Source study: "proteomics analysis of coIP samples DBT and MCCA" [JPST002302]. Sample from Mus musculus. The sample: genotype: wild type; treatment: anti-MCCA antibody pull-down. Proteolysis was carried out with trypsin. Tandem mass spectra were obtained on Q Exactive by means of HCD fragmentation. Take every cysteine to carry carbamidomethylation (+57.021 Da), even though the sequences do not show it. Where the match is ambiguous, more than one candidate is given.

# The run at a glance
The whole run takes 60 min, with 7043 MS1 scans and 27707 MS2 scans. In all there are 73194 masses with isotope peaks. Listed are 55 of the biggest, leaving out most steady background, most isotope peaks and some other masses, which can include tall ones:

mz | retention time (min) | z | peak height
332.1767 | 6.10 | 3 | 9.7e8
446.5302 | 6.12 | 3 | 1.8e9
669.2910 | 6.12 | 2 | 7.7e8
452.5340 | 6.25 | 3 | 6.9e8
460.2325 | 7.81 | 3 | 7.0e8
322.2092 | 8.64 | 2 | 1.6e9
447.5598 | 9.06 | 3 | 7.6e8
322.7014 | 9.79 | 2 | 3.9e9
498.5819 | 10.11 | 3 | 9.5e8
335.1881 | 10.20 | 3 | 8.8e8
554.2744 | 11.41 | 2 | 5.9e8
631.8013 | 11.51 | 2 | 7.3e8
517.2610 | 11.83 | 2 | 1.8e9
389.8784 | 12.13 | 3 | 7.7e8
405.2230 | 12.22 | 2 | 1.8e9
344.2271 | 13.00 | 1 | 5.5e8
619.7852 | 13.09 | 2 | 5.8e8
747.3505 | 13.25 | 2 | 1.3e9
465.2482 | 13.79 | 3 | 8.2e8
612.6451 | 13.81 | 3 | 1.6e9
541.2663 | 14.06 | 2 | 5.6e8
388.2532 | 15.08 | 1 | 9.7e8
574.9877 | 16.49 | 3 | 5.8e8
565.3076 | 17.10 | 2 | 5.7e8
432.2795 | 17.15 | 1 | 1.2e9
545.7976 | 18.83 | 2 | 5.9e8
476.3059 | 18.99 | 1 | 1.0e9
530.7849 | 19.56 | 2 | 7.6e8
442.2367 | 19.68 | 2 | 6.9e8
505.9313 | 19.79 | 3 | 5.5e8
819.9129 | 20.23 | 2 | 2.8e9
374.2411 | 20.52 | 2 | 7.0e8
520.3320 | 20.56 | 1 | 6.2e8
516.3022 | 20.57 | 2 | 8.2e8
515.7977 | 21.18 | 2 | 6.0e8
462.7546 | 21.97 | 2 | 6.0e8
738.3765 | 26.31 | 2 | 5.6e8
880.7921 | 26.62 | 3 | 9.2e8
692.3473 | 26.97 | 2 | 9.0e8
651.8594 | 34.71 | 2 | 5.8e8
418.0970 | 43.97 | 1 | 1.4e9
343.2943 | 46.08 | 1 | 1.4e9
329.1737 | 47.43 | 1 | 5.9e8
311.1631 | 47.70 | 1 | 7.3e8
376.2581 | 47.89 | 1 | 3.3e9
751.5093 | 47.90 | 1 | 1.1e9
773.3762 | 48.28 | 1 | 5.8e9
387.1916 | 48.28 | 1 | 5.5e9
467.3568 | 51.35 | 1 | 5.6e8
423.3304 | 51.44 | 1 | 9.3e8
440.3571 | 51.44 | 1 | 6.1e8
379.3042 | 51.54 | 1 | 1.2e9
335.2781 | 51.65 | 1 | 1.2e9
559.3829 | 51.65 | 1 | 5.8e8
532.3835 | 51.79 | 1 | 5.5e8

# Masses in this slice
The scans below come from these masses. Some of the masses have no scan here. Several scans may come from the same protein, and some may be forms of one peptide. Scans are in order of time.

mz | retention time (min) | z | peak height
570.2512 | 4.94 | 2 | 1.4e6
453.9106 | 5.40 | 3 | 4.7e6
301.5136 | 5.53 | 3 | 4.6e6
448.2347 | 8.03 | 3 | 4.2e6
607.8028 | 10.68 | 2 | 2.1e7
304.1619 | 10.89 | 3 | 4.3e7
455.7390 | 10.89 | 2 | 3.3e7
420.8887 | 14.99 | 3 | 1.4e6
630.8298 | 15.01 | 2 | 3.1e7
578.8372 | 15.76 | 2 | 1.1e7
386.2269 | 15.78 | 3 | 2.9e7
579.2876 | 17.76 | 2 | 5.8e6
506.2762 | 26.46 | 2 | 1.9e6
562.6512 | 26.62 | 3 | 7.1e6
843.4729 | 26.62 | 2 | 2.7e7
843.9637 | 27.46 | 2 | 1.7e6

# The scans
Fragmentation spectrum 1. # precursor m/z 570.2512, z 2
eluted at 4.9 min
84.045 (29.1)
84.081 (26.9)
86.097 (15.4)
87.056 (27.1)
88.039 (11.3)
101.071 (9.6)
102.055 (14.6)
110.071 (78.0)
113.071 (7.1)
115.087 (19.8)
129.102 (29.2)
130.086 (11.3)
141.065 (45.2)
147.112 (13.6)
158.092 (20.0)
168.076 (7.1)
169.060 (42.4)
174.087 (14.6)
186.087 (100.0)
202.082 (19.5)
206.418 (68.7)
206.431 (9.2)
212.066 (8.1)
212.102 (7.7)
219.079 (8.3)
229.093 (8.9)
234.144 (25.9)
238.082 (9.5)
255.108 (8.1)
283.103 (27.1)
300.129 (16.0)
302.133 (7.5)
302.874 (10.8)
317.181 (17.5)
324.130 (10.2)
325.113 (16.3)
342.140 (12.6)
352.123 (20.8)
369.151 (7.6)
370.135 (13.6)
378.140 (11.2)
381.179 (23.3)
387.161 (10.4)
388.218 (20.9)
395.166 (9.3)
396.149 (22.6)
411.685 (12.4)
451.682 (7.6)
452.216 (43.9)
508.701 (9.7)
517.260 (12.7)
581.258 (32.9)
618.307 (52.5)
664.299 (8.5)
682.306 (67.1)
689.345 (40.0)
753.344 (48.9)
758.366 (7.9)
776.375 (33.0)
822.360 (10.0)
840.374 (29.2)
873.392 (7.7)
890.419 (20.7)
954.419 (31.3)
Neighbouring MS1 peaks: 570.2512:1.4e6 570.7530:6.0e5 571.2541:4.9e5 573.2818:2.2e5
Interpreted peaks: 84.045 (immonium E-H2O), 84.081 (immonium K-NH3), 87.056 (immonium N), 102.055 (immonium E), 129.102 (y1-H2O), 130.086 (y1-NH3), 147.112 (y1), 158.092 (a2), 168.076 (b2-H2O), 169.060 (b2-NH3), 174.087 (NS-CO internal), 186.087 (b2), 202.082 (NS internal), 219.079 (AM(ox) internal), 229.093 (NN internal), 234.144 (y2), 283.103 (b3-NH3), 300.129 (b3), 302.133 (ATE internal), 317.181 (y3-CH4SO), 369.151 (b4-H2O), 370.135 (b4-NH3), 381.179 (y3), 387.161 (b4), 388.218 (y4-CH4SO), 411.685 (y8-H2O++), 452.216 (y4), 517.260 (y5-CH4SO), 581.258 (y5), 618.307 (y6-CH4SO), 664.299 (y6-H2O), 682.306 (y6), 689.345 (y7-CH4SO), 753.344 (y7), 776.375 (y8-CH4SO), 822.360 (y8-H2O), 840.374 (y8), 890.419 (y9-CH4SO), 954.419 (y9)
Top candidate: ANNSATEAM(ox)SK
ID confidence: 99%
Other candidates: none found
From: Desmoplakin (Dsp, E9Q557)

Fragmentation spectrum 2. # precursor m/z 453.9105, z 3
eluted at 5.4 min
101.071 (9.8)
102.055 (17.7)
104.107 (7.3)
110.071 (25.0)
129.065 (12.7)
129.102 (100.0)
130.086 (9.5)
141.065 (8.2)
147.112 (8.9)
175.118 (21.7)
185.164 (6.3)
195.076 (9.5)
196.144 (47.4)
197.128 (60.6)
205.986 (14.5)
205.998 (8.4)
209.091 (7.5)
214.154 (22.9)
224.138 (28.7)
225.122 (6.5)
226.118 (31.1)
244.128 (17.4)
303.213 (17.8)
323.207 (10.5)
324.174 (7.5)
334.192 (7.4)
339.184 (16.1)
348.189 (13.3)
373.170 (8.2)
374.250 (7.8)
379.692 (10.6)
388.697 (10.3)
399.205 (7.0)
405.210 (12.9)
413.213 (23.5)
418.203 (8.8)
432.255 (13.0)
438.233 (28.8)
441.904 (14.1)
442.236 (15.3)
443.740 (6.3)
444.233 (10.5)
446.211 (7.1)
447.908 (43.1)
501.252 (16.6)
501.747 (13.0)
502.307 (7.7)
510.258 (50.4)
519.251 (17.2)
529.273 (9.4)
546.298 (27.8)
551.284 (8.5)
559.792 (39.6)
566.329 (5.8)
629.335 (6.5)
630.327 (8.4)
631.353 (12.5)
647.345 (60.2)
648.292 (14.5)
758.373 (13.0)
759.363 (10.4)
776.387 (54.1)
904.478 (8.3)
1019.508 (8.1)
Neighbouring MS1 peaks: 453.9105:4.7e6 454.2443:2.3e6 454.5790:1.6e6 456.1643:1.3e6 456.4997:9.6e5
Interpreted peaks: 101.071 (a1), 102.055 (immonium E), 129.102 (y1-H2O), 130.086 (y1-NH3), 147.112 (y1), 214.154 (a2), 224.138 (b2-H2O), 225.122 (b2-NH3), 244.128 (DK internal), 303.213 (y2), 323.207 (b3-H2O), 324.174 (y5++), 348.189 (b6-H2O++), 373.170 (DKE internal), 379.692 (y6-H2O++), 388.697 (y6++), 399.205 (b7-NH3++), 432.255 (y3), 438.233 (b4-H2O), 443.740 (y7-H2O++), 444.233 (y7-NH3++), 447.908 (parent-H2O+++), 501.252 (y8-H2O++), 501.747 (y8-NH3++), 510.258 (y8++), 529.273 (y4-NH3), 546.298 (y4), 551.284 (y9-NH3++), 559.792 (y9++), 566.329 (b5-H2O), 629.335 (y5-H2O), 647.345 (y5), 758.373 (y6-H2O), 759.363 (y6-NH3), 776.387 (y6), 904.478 (y7), 1019.508 (y8)
Top candidate: QLVDKETNERK
ID confidence: 99%
Other candidates: none found
From: Desmoplakin (Dsp, E9Q557)

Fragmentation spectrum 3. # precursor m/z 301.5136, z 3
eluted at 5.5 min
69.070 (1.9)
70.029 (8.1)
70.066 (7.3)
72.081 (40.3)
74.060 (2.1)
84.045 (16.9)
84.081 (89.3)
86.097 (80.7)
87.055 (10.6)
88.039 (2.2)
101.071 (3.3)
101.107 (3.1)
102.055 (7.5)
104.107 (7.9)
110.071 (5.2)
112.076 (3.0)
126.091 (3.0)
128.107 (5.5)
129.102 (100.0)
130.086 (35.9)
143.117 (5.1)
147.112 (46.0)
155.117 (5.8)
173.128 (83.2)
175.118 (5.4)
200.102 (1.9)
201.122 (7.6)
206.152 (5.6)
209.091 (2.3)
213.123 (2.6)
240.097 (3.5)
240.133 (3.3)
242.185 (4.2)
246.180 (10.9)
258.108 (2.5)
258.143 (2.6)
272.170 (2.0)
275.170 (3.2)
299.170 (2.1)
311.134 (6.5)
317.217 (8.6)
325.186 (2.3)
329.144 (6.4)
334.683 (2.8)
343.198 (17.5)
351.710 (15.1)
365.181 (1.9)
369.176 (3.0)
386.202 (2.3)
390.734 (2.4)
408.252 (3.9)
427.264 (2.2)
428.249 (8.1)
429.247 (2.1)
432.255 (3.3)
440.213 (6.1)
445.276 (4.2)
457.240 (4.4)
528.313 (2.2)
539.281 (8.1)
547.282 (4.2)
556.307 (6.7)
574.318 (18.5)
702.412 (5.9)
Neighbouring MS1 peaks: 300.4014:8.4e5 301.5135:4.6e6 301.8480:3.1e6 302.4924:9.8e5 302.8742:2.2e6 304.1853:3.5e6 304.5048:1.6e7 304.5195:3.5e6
Interpreted peaks: 72.081 (immonium V), 74.060 (y1++), 84.045 (immonium E-H2O), 84.081 (immonium K-NH3), 86.097 (immonium L/I), 101.071 (immonium Q), 101.107 (immonium K), 102.055 (immonium E), 129.102 (y1-H2O), 130.086 (y1-NH3), 147.112 (y1), 173.128 (a2), 200.102 (QA internal), 201.122 (b2), 240.097 (EQ-H2O internal), 240.133 (KE-H2O internal), 242.185 (LK internal), 246.180 (y2), 258.108 (EQ internal), 258.143 (KE internal), 299.170 (QAV internal), 311.134 (EQA-H2O internal), 317.217 (y3), 329.144 (EQA internal), 343.198 (y6-NH3++), 351.710 (y6++), 386.202 (KEQ internal), 408.252 (y7++), 427.264 (y4-H2O), 428.249 (y4-NH3), 445.276 (y4), 457.240 (KEQA internal), 556.307 (y5-H2O), 574.318 (y5), 702.412 (y6)
Top candidate: SLKEQAVK
ID confidence: 99%
Other candidates: none found
From: Desmoplakin (Dsp, E9Q557)

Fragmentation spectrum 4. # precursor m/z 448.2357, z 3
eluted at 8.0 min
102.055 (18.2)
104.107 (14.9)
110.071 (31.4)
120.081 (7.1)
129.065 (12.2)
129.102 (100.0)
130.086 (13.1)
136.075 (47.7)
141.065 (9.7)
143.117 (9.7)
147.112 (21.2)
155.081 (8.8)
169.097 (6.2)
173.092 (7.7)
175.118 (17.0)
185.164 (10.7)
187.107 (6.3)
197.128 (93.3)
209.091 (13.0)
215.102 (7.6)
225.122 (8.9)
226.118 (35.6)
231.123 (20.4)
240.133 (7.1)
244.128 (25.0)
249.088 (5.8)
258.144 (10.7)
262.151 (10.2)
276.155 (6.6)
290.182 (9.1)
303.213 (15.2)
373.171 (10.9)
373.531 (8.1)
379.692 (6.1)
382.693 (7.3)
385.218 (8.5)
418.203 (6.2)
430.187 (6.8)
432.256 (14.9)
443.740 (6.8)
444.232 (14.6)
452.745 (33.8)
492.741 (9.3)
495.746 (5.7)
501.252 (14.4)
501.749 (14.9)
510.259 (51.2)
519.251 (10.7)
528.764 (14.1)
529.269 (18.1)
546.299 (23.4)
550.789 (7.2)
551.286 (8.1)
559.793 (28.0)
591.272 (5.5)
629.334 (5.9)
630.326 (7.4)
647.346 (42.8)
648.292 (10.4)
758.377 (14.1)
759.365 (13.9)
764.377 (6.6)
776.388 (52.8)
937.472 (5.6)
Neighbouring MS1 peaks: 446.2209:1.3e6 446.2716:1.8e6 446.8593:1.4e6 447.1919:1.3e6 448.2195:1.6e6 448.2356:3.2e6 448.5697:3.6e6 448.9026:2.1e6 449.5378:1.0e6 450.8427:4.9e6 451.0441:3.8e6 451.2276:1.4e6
Relative to scan 2, the neutral mass is about 17.02 Da lighter. Recurring here: scan 2's y1, y2, y3, y4, y5, y6, y8++ and y9++.
Interpreted peaks: 102.055 (immonium E), 129.102 (y1-H2O), 130.086 (y1-NH3), 147.112 (y1), 187.107 (VD-CO internal), 197.128 (a2), 215.102 (VD internal), 225.122 (b2), 240.133 (KE-H2O internal), 244.128 (DK internal), 258.144 (KE internal), 303.213 (y2), 373.171 (DKE internal), 373.531 (y9+++), 379.692 (y6-H2O++), 432.256 (y3), 443.740 (y7-H2O++), 444.232 (y7-NH3++), 452.745 (y7++), 501.252 (y8-H2O++), 501.749 (y8-NH3++), 510.259 (y8++), 529.269 (y4-NH3), 546.299 (y4), 550.789 (y9-H2O++), 551.286 (y9-H2O++ isotope), 559.793 (y9++), 629.334 (y5-H2O), 647.346 (y5), 758.377 (y6-H2O), 759.365 (y6-NH3), 776.388 (y6)
Top candidate: (pyro)-QLVDKETNERK
ID confidence: 99%
Other candidates: none found
From: Desmoplakin (Dsp, E9Q557)

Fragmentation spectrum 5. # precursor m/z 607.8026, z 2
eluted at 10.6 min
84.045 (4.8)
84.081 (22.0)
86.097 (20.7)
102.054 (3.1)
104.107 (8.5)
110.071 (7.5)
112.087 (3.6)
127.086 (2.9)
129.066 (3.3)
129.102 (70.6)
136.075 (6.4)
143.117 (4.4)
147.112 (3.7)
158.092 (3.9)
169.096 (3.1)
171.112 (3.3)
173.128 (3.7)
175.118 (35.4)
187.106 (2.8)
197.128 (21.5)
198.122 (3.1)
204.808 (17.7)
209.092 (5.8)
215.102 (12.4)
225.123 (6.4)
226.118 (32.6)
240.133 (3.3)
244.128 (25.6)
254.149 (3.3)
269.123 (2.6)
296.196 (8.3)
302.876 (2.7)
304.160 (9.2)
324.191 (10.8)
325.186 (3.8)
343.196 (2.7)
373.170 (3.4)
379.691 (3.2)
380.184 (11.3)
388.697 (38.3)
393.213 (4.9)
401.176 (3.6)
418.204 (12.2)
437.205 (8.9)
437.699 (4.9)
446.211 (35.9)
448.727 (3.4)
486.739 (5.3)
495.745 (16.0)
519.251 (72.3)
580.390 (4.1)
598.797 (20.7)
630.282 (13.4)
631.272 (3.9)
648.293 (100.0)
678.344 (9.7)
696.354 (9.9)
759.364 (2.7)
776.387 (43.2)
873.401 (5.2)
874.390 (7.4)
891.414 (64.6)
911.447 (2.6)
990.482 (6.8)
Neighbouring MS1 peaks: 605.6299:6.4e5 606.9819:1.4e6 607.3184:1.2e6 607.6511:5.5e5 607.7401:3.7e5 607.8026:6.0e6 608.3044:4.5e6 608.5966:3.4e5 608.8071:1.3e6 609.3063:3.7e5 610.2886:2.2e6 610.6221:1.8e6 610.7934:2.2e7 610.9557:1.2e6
Relative to scan 4, this peptide measures about 128.09 Da lighter. The peaks in common include scan 4's b2. Shifted by that mass: scan 4's y2 to 175.118 (y1 here), y3 to 304.160 (y2 here), y4 to 418.204 (y3 here), y5 to 519.251 (y4 here), y6 to 648.293 (y5 here).
Interpreted peaks: 84.045 (a1), 84.081 (immonium K-NH3), 86.097 (immonium L/I), 102.054 (immonium E), 112.087 (immonium R-NH3), 158.092 (y1-NH3), 175.118 (y1), 187.106 (VD-CO internal), 197.128 (a2), 215.102 (VD internal), 225.123 (b2), 244.128 (DK internal), 296.196 (a3), 304.160 (y2), 324.191 (b3), 343.196 (VDK internal), 373.170 (DKE internal), 379.691 (y6-H2O++), 380.184 (y6-NH3++), 388.697 (y6++), 401.176 (y3-NH3), 418.204 (y3), 437.205 (y7-H2O++), 437.699 (y7-NH3++), 446.211 (y7++), 486.739 (y8-H2O++), 495.745 (y8++), 519.251 (y4), 598.797 (parent-H2O++), 630.282 (y5-H2O), 631.272 (y5-NH3), 648.293 (y5), 678.344 (b6-H2O), 696.354 (b6), 759.364 (y6-NH3), 776.387 (y6), 873.401 (y7-H2O), 874.390 (y7-NH3), 891.414 (y7), 911.447 (b8), 990.482 (y8)
Top candidate: (pyro)-QLVDKETNER
ID confidence: 99%
Other candidates: none found
From: Desmoplakin (Dsp, E9Q557)

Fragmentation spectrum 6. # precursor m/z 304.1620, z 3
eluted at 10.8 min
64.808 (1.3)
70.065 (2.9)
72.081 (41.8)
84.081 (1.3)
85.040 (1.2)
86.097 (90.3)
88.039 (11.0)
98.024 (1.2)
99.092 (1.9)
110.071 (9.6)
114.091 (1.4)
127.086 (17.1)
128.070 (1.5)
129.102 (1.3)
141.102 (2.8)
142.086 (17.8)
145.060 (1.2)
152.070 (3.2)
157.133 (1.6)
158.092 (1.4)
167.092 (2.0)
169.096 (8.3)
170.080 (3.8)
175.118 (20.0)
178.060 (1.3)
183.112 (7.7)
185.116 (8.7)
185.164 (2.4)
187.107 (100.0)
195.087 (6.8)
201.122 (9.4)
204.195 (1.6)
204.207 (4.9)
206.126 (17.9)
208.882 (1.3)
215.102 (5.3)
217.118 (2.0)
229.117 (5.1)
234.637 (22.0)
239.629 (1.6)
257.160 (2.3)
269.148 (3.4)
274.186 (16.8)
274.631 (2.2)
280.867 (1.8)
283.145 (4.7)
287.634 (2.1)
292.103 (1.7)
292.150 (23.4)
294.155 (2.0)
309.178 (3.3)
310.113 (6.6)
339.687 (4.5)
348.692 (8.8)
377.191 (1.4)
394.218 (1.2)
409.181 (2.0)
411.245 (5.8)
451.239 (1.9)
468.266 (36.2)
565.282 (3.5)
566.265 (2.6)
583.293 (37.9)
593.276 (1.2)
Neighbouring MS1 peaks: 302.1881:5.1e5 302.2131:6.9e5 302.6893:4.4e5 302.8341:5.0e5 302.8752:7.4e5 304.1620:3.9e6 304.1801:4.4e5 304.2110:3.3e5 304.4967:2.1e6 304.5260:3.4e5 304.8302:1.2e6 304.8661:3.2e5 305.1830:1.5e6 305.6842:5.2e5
Interpreted peaks: 72.081 (immonium V), 86.097 (immonium L/I), 88.039 (a1), 110.071 (immonium H), 158.092 (y1-NH3), 167.092 (GH-CO internal), 175.118 (y1), 187.107 (a2), 195.087 (GH internal), 201.122 (LD-CO internal), 206.126 (y3++), 215.102 (b2), 229.117 (LD internal), 234.637 (y4++), 257.160 (y2-NH3), 274.186 (y2), 283.145 (y5-H2O++), 292.150 (y5++), 294.155 (GHV internal), 310.113 (DGH internal), 339.687 (y6-H2O++), 348.692 (y6++), 394.218 (y3-NH3), 409.181 (DGHV internal), 411.245 (y3), 451.239 (y4-NH3), 468.266 (y4), 565.282 (y5-H2O), 566.265 (y5-NH3), 583.293 (y5)
Top candidate: DVLDGHVR
ID confidence: 99%
Other candidates: none found
From: Desmoplakin (Dsp, E9Q557)

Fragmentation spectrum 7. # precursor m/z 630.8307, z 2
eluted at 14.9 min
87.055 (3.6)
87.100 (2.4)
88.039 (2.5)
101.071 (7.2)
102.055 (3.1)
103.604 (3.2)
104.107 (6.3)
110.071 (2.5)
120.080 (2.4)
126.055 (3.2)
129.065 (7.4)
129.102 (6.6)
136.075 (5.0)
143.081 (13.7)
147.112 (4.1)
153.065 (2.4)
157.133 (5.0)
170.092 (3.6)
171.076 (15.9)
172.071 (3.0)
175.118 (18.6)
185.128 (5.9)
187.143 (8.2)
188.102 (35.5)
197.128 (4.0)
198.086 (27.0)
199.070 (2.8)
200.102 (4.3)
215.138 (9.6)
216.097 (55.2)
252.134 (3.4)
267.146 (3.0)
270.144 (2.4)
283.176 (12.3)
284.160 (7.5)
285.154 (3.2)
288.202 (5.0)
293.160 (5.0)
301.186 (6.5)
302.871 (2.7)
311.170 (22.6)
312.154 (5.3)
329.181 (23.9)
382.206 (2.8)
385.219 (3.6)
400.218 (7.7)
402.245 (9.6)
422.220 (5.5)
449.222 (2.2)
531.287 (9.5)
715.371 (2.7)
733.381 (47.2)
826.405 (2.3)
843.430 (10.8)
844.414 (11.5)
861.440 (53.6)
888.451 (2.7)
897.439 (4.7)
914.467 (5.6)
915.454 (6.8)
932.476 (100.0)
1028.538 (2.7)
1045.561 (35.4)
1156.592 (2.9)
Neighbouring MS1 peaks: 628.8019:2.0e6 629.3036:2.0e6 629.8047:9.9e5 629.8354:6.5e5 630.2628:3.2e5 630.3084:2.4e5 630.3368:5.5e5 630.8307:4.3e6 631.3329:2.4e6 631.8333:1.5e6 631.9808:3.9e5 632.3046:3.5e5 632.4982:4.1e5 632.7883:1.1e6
Interpreted peaks: 87.055 (a1), 101.071 (immonium Q), 102.055 (immonium E), 157.133 (LA-CO internal), 175.118 (y1), 185.128 (LA internal), 187.143 (TL-CO internal), 188.102 (a2), 197.128 (TL-H2O internal), 198.086 (b2-H2O), 199.070 (b2-NH3), 200.102 (AQ internal), 215.138 (TL internal), 216.097 (b2), 288.202 (y2), 301.186 (a3), 311.170 (b3-H2O), 312.154 (b3-NH3), 329.181 (b3), 382.206 (b4-H2O), 385.219 (y3-NH3), 400.218 (b4), 402.245 (y3), 422.220 (y7-H2O++), 531.287 (y4), 715.371 (y6-H2O), 733.381 (y6), 843.430 (y7-H2O), 844.414 (y7-NH3), 861.440 (y7), 914.467 (y8-H2O), 915.454 (y8-NH3), 932.476 (y8), 1028.538 (y9-NH3), 1045.561 (y9)
Top candidate: NTLAQTTENLR
ID confidence: 99%
Other candidates: none found
From: Desmoplakin (Dsp, E9Q557)

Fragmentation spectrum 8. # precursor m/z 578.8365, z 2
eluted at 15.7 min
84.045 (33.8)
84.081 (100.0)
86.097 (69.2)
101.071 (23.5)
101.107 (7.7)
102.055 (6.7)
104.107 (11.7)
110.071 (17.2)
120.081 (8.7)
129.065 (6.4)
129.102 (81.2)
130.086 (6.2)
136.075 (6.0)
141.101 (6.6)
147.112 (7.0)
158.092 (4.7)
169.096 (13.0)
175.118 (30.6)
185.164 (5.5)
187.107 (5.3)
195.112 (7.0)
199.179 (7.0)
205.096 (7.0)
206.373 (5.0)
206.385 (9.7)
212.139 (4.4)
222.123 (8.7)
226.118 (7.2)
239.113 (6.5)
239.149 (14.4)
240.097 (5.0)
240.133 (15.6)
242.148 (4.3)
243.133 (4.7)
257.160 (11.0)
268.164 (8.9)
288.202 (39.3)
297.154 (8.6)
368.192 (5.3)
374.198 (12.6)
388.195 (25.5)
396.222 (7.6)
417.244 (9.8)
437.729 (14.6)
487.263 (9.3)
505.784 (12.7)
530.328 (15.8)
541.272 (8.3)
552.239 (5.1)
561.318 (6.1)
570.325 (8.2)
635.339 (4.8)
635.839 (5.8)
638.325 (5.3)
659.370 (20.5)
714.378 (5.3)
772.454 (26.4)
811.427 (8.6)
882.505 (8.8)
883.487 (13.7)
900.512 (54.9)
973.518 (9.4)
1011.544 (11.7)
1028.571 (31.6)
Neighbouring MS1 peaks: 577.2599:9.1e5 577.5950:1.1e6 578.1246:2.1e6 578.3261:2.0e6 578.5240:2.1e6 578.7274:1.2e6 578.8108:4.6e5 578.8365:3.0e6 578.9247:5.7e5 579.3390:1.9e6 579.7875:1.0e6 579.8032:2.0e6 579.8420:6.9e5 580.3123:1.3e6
Interpreted peaks: 84.045 (immonium E-H2O), 84.081 (immonium K-NH3), 86.097 (immonium L/I), 101.071 (immonium Q), 101.107 (a1), 102.055 (immonium E), 158.092 (y1-NH3), 175.118 (y1), 239.149 (b2-H2O), 240.133 (b2-NH3), 242.148 (QL internal), 243.133 (LE internal), 257.160 (b2), 288.202 (y2), 368.192 (b3-NH3), 417.244 (y3), 505.784 (y8-H2O++), 530.328 (y4), 570.325 (parent-NH3++), 659.370 (y5), 772.454 (y6), 882.505 (y7-H2O), 883.487 (y7-NH3), 900.512 (y7), 1011.544 (y8-NH3), 1028.571 (y8)
Top candidate: KQQLEIELR
ID confidence: 99%
Other candidates: none found
From: Desmoplakin (Dsp, E9Q557)
Probably co-isolated: RPASEPHVVPQAVKPAVIQAPSETHIK (5+, m/z 578.12): 147.112 (y1), 541.272 (b5), 638.325 (b6), 714.378 (y6), 811.427 (y7), 973.518 (b9)

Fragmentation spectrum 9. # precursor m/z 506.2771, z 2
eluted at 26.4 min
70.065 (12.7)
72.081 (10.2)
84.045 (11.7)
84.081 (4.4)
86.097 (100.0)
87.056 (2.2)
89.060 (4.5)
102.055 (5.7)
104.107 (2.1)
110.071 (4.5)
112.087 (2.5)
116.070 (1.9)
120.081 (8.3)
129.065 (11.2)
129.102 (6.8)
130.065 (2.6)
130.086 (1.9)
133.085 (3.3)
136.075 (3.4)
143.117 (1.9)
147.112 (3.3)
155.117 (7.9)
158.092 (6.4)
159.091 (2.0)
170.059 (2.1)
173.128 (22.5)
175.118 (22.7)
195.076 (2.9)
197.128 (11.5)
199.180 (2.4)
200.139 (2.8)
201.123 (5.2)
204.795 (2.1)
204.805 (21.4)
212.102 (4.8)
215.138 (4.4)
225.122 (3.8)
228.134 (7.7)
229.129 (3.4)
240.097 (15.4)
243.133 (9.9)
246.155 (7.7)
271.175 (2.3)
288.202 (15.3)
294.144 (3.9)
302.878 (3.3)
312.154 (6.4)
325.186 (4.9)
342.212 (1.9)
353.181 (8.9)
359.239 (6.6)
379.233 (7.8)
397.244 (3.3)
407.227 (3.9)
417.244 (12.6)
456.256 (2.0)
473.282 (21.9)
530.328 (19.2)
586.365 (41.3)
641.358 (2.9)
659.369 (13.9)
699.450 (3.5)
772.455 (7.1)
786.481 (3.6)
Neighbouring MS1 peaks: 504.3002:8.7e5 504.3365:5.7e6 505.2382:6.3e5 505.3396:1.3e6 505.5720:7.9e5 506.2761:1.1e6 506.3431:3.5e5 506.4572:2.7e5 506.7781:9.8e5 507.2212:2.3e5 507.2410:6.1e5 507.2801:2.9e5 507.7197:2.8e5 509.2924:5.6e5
Against scan 8, the neutral mass is about 145.12 Da lighter. Shared peaks include that scan's y1, y2, y3, y4, y5 and y6.
Interpreted peaks: 84.045 (a1), 86.097 (immonium L/I), 102.055 (immonium E), 112.087 (immonium R-NH3), 158.092 (y1-NH3), 175.118 (y1), 212.102 (a2), 215.138 (LE-CO internal), 225.122 (LE-H2O internal), 240.097 (b2), 243.133 (LE internal), 271.175 (y2-NH3), 288.202 (y2), 325.186 (a3), 353.181 (b3), 417.244 (y3), 530.328 (y4), 641.358 (y5-H2O), 659.369 (y5), 772.455 (y6)
Top candidate: (pyro)-QQLEIELR
ID confidence: 99%
Other candidates: none found
From: Desmoplakin (Dsp, E9Q557)

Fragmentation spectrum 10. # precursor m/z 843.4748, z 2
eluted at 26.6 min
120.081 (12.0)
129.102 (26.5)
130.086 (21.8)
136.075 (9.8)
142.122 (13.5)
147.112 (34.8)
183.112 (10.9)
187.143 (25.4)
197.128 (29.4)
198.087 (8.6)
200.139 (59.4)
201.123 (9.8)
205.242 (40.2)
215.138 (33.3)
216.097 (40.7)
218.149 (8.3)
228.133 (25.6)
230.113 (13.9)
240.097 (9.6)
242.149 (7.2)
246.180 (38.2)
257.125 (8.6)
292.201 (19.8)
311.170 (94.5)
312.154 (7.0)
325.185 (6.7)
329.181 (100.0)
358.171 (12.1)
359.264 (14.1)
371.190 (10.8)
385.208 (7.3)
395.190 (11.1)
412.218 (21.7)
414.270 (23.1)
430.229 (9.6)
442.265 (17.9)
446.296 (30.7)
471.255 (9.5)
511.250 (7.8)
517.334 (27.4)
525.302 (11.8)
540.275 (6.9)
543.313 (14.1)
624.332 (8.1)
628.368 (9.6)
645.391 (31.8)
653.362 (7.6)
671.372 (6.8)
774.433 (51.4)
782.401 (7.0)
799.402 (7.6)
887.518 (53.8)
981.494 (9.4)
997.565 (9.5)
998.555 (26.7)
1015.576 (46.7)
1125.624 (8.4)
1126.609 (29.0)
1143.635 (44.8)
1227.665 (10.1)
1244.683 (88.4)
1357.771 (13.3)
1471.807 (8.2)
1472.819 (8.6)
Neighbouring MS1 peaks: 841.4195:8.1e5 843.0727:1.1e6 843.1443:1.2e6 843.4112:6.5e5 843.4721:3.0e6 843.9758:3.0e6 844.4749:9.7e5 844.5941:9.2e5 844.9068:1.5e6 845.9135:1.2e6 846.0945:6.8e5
Interpreted peaks: 129.102 (y1-H2O), 130.086 (y1-NH3), 147.112 (y1), 183.112 (SI-H2O internal), 187.143 (a2), 197.128 (b2-H2O), 198.087 (TN-H2O internal), 200.139 (NL-CO internal), 201.123 (SI internal), 215.138 (b2), 216.097 (TN internal), 228.133 (NL internal), 230.113 (TQ internal), 242.149 (QL internal), 246.180 (y2), 257.125 (QQ internal), 311.170 (b3-H2O), 312.154 (b3-NH3), 329.181 (b3), 358.171 (TQQ internal), 359.264 (y3), 371.190 (QLE internal), 414.270 (a4), 430.229 (TNLT internal), 442.265 (b4), 446.296 (y4), 471.255 (LTQQ internal), 517.334 (y5), 525.302 (b5-H2O), 543.313 (b5), 628.368 (y6-NH3), 645.391 (y6), 653.362 (b6-H2O), 671.372 (b6), 774.433 (y7), 782.401 (b7-NH3), 887.518 (y8), 997.565 (y9-H2O), 998.555 (y9-NH3), 1015.576 (y9), 1125.624 (y10-H2O), 1126.609 (y10-NH3), 1143.635 (y10), 1227.665 (y11-NH3), 1244.683 (y11), 1357.771 (y12), 1471.807 (y13), 1472.819 (y13 isotope)
Top candidate: ITNLTQQLEQASIVK
ID confidence: 99%
Other candidates: none found
From: Desmoplakin (Dsp, E9Q557)

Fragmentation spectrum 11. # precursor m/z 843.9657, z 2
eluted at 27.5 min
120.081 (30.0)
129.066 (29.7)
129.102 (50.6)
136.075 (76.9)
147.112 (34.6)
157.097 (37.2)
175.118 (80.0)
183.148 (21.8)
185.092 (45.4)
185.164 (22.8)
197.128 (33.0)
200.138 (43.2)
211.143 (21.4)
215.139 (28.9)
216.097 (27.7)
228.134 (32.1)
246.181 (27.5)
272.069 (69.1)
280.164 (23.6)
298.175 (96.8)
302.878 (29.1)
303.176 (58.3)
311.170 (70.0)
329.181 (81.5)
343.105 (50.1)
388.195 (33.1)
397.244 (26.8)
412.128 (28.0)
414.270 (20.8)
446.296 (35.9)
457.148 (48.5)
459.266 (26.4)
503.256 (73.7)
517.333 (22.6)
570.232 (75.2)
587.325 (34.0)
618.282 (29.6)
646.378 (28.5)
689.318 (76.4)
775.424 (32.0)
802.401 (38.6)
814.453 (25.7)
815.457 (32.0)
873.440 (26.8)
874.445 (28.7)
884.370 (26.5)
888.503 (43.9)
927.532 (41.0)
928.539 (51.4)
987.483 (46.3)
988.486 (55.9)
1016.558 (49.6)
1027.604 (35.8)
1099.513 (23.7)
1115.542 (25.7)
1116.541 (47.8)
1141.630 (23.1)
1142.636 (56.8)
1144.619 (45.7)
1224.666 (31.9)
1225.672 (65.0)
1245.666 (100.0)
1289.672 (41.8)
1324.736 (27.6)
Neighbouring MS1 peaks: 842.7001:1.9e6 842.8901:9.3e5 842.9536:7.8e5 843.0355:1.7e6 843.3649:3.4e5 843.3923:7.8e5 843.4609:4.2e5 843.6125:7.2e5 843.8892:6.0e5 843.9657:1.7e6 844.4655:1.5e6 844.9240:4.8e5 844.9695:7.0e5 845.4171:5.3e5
Relative to scan 10, this peptide measures about 0.98 Da heavier. Recurring here: that scan's b2, b3, y1, y2, y4 and y5. Shifted by that mass: that scan's y6 to 646.378, y7 to 775.424, y8 to 888.503, y9 to 1016.558, y10 to 1144.619.
Interpreted peaks: 129.102 (y1-H2O), 147.112 (y1), 197.128 (b2-H2O), 215.139 (b2), 246.181 (y2), 311.170 (b3-H2O), 329.181 (b3), 446.296 (y4), 517.333 (y5), 646.378 (y6), 775.424 (y7), 888.503 (y8), 1016.558 (y9), 1144.619 (y10), 1245.666 (y11)
Top candidate: ITNLTQQLEQ(deam)ASIVK
ID confidence: 99%
Other candidates: none found
From: Desmoplakin (Dsp, E9Q557)

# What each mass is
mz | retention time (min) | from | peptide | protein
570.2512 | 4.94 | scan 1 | ANNSATEAM(ox)SK | Dsp
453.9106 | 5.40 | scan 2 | QLVDKETNERK | Dsp
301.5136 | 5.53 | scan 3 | SLKEQAVK | Dsp
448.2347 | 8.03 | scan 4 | (pyro)-QLVDKETNERK | Dsp
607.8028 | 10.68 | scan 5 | (pyro)-QLVDKETNER | Dsp
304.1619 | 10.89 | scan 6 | DVLDGHVR | Dsp
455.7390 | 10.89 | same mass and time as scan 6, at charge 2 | DVLDGHVR | Dsp
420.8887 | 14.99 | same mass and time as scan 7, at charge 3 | NTLAQTTENLR | Dsp
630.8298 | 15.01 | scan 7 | NTLAQTTENLR | Dsp
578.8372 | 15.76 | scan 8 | KQQLEIELR | Dsp
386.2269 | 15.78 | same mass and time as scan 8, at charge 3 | KQQLEIELR | Dsp
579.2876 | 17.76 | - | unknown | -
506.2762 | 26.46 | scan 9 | (pyro)-QQLEIELR | Dsp
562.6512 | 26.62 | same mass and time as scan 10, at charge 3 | ITNLTQQLEQASIVK | Dsp
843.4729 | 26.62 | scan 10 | ITNLTQQLEQASIVK | Dsp
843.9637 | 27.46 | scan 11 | ITNLTQQLEQ(deam)ASIVK | Dsp

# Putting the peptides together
- Scans 1, 2, 3, 4, 5, 6, 7, 8, 9, 10 and 11: 9 peptides of Desmoplakin (Dsp, E9Q557). These scans cover residues 1426-1436, 1456-1464, 1500-1510, 1529-1539, 1616-1638 and 1650-1657 of its 2883 residues.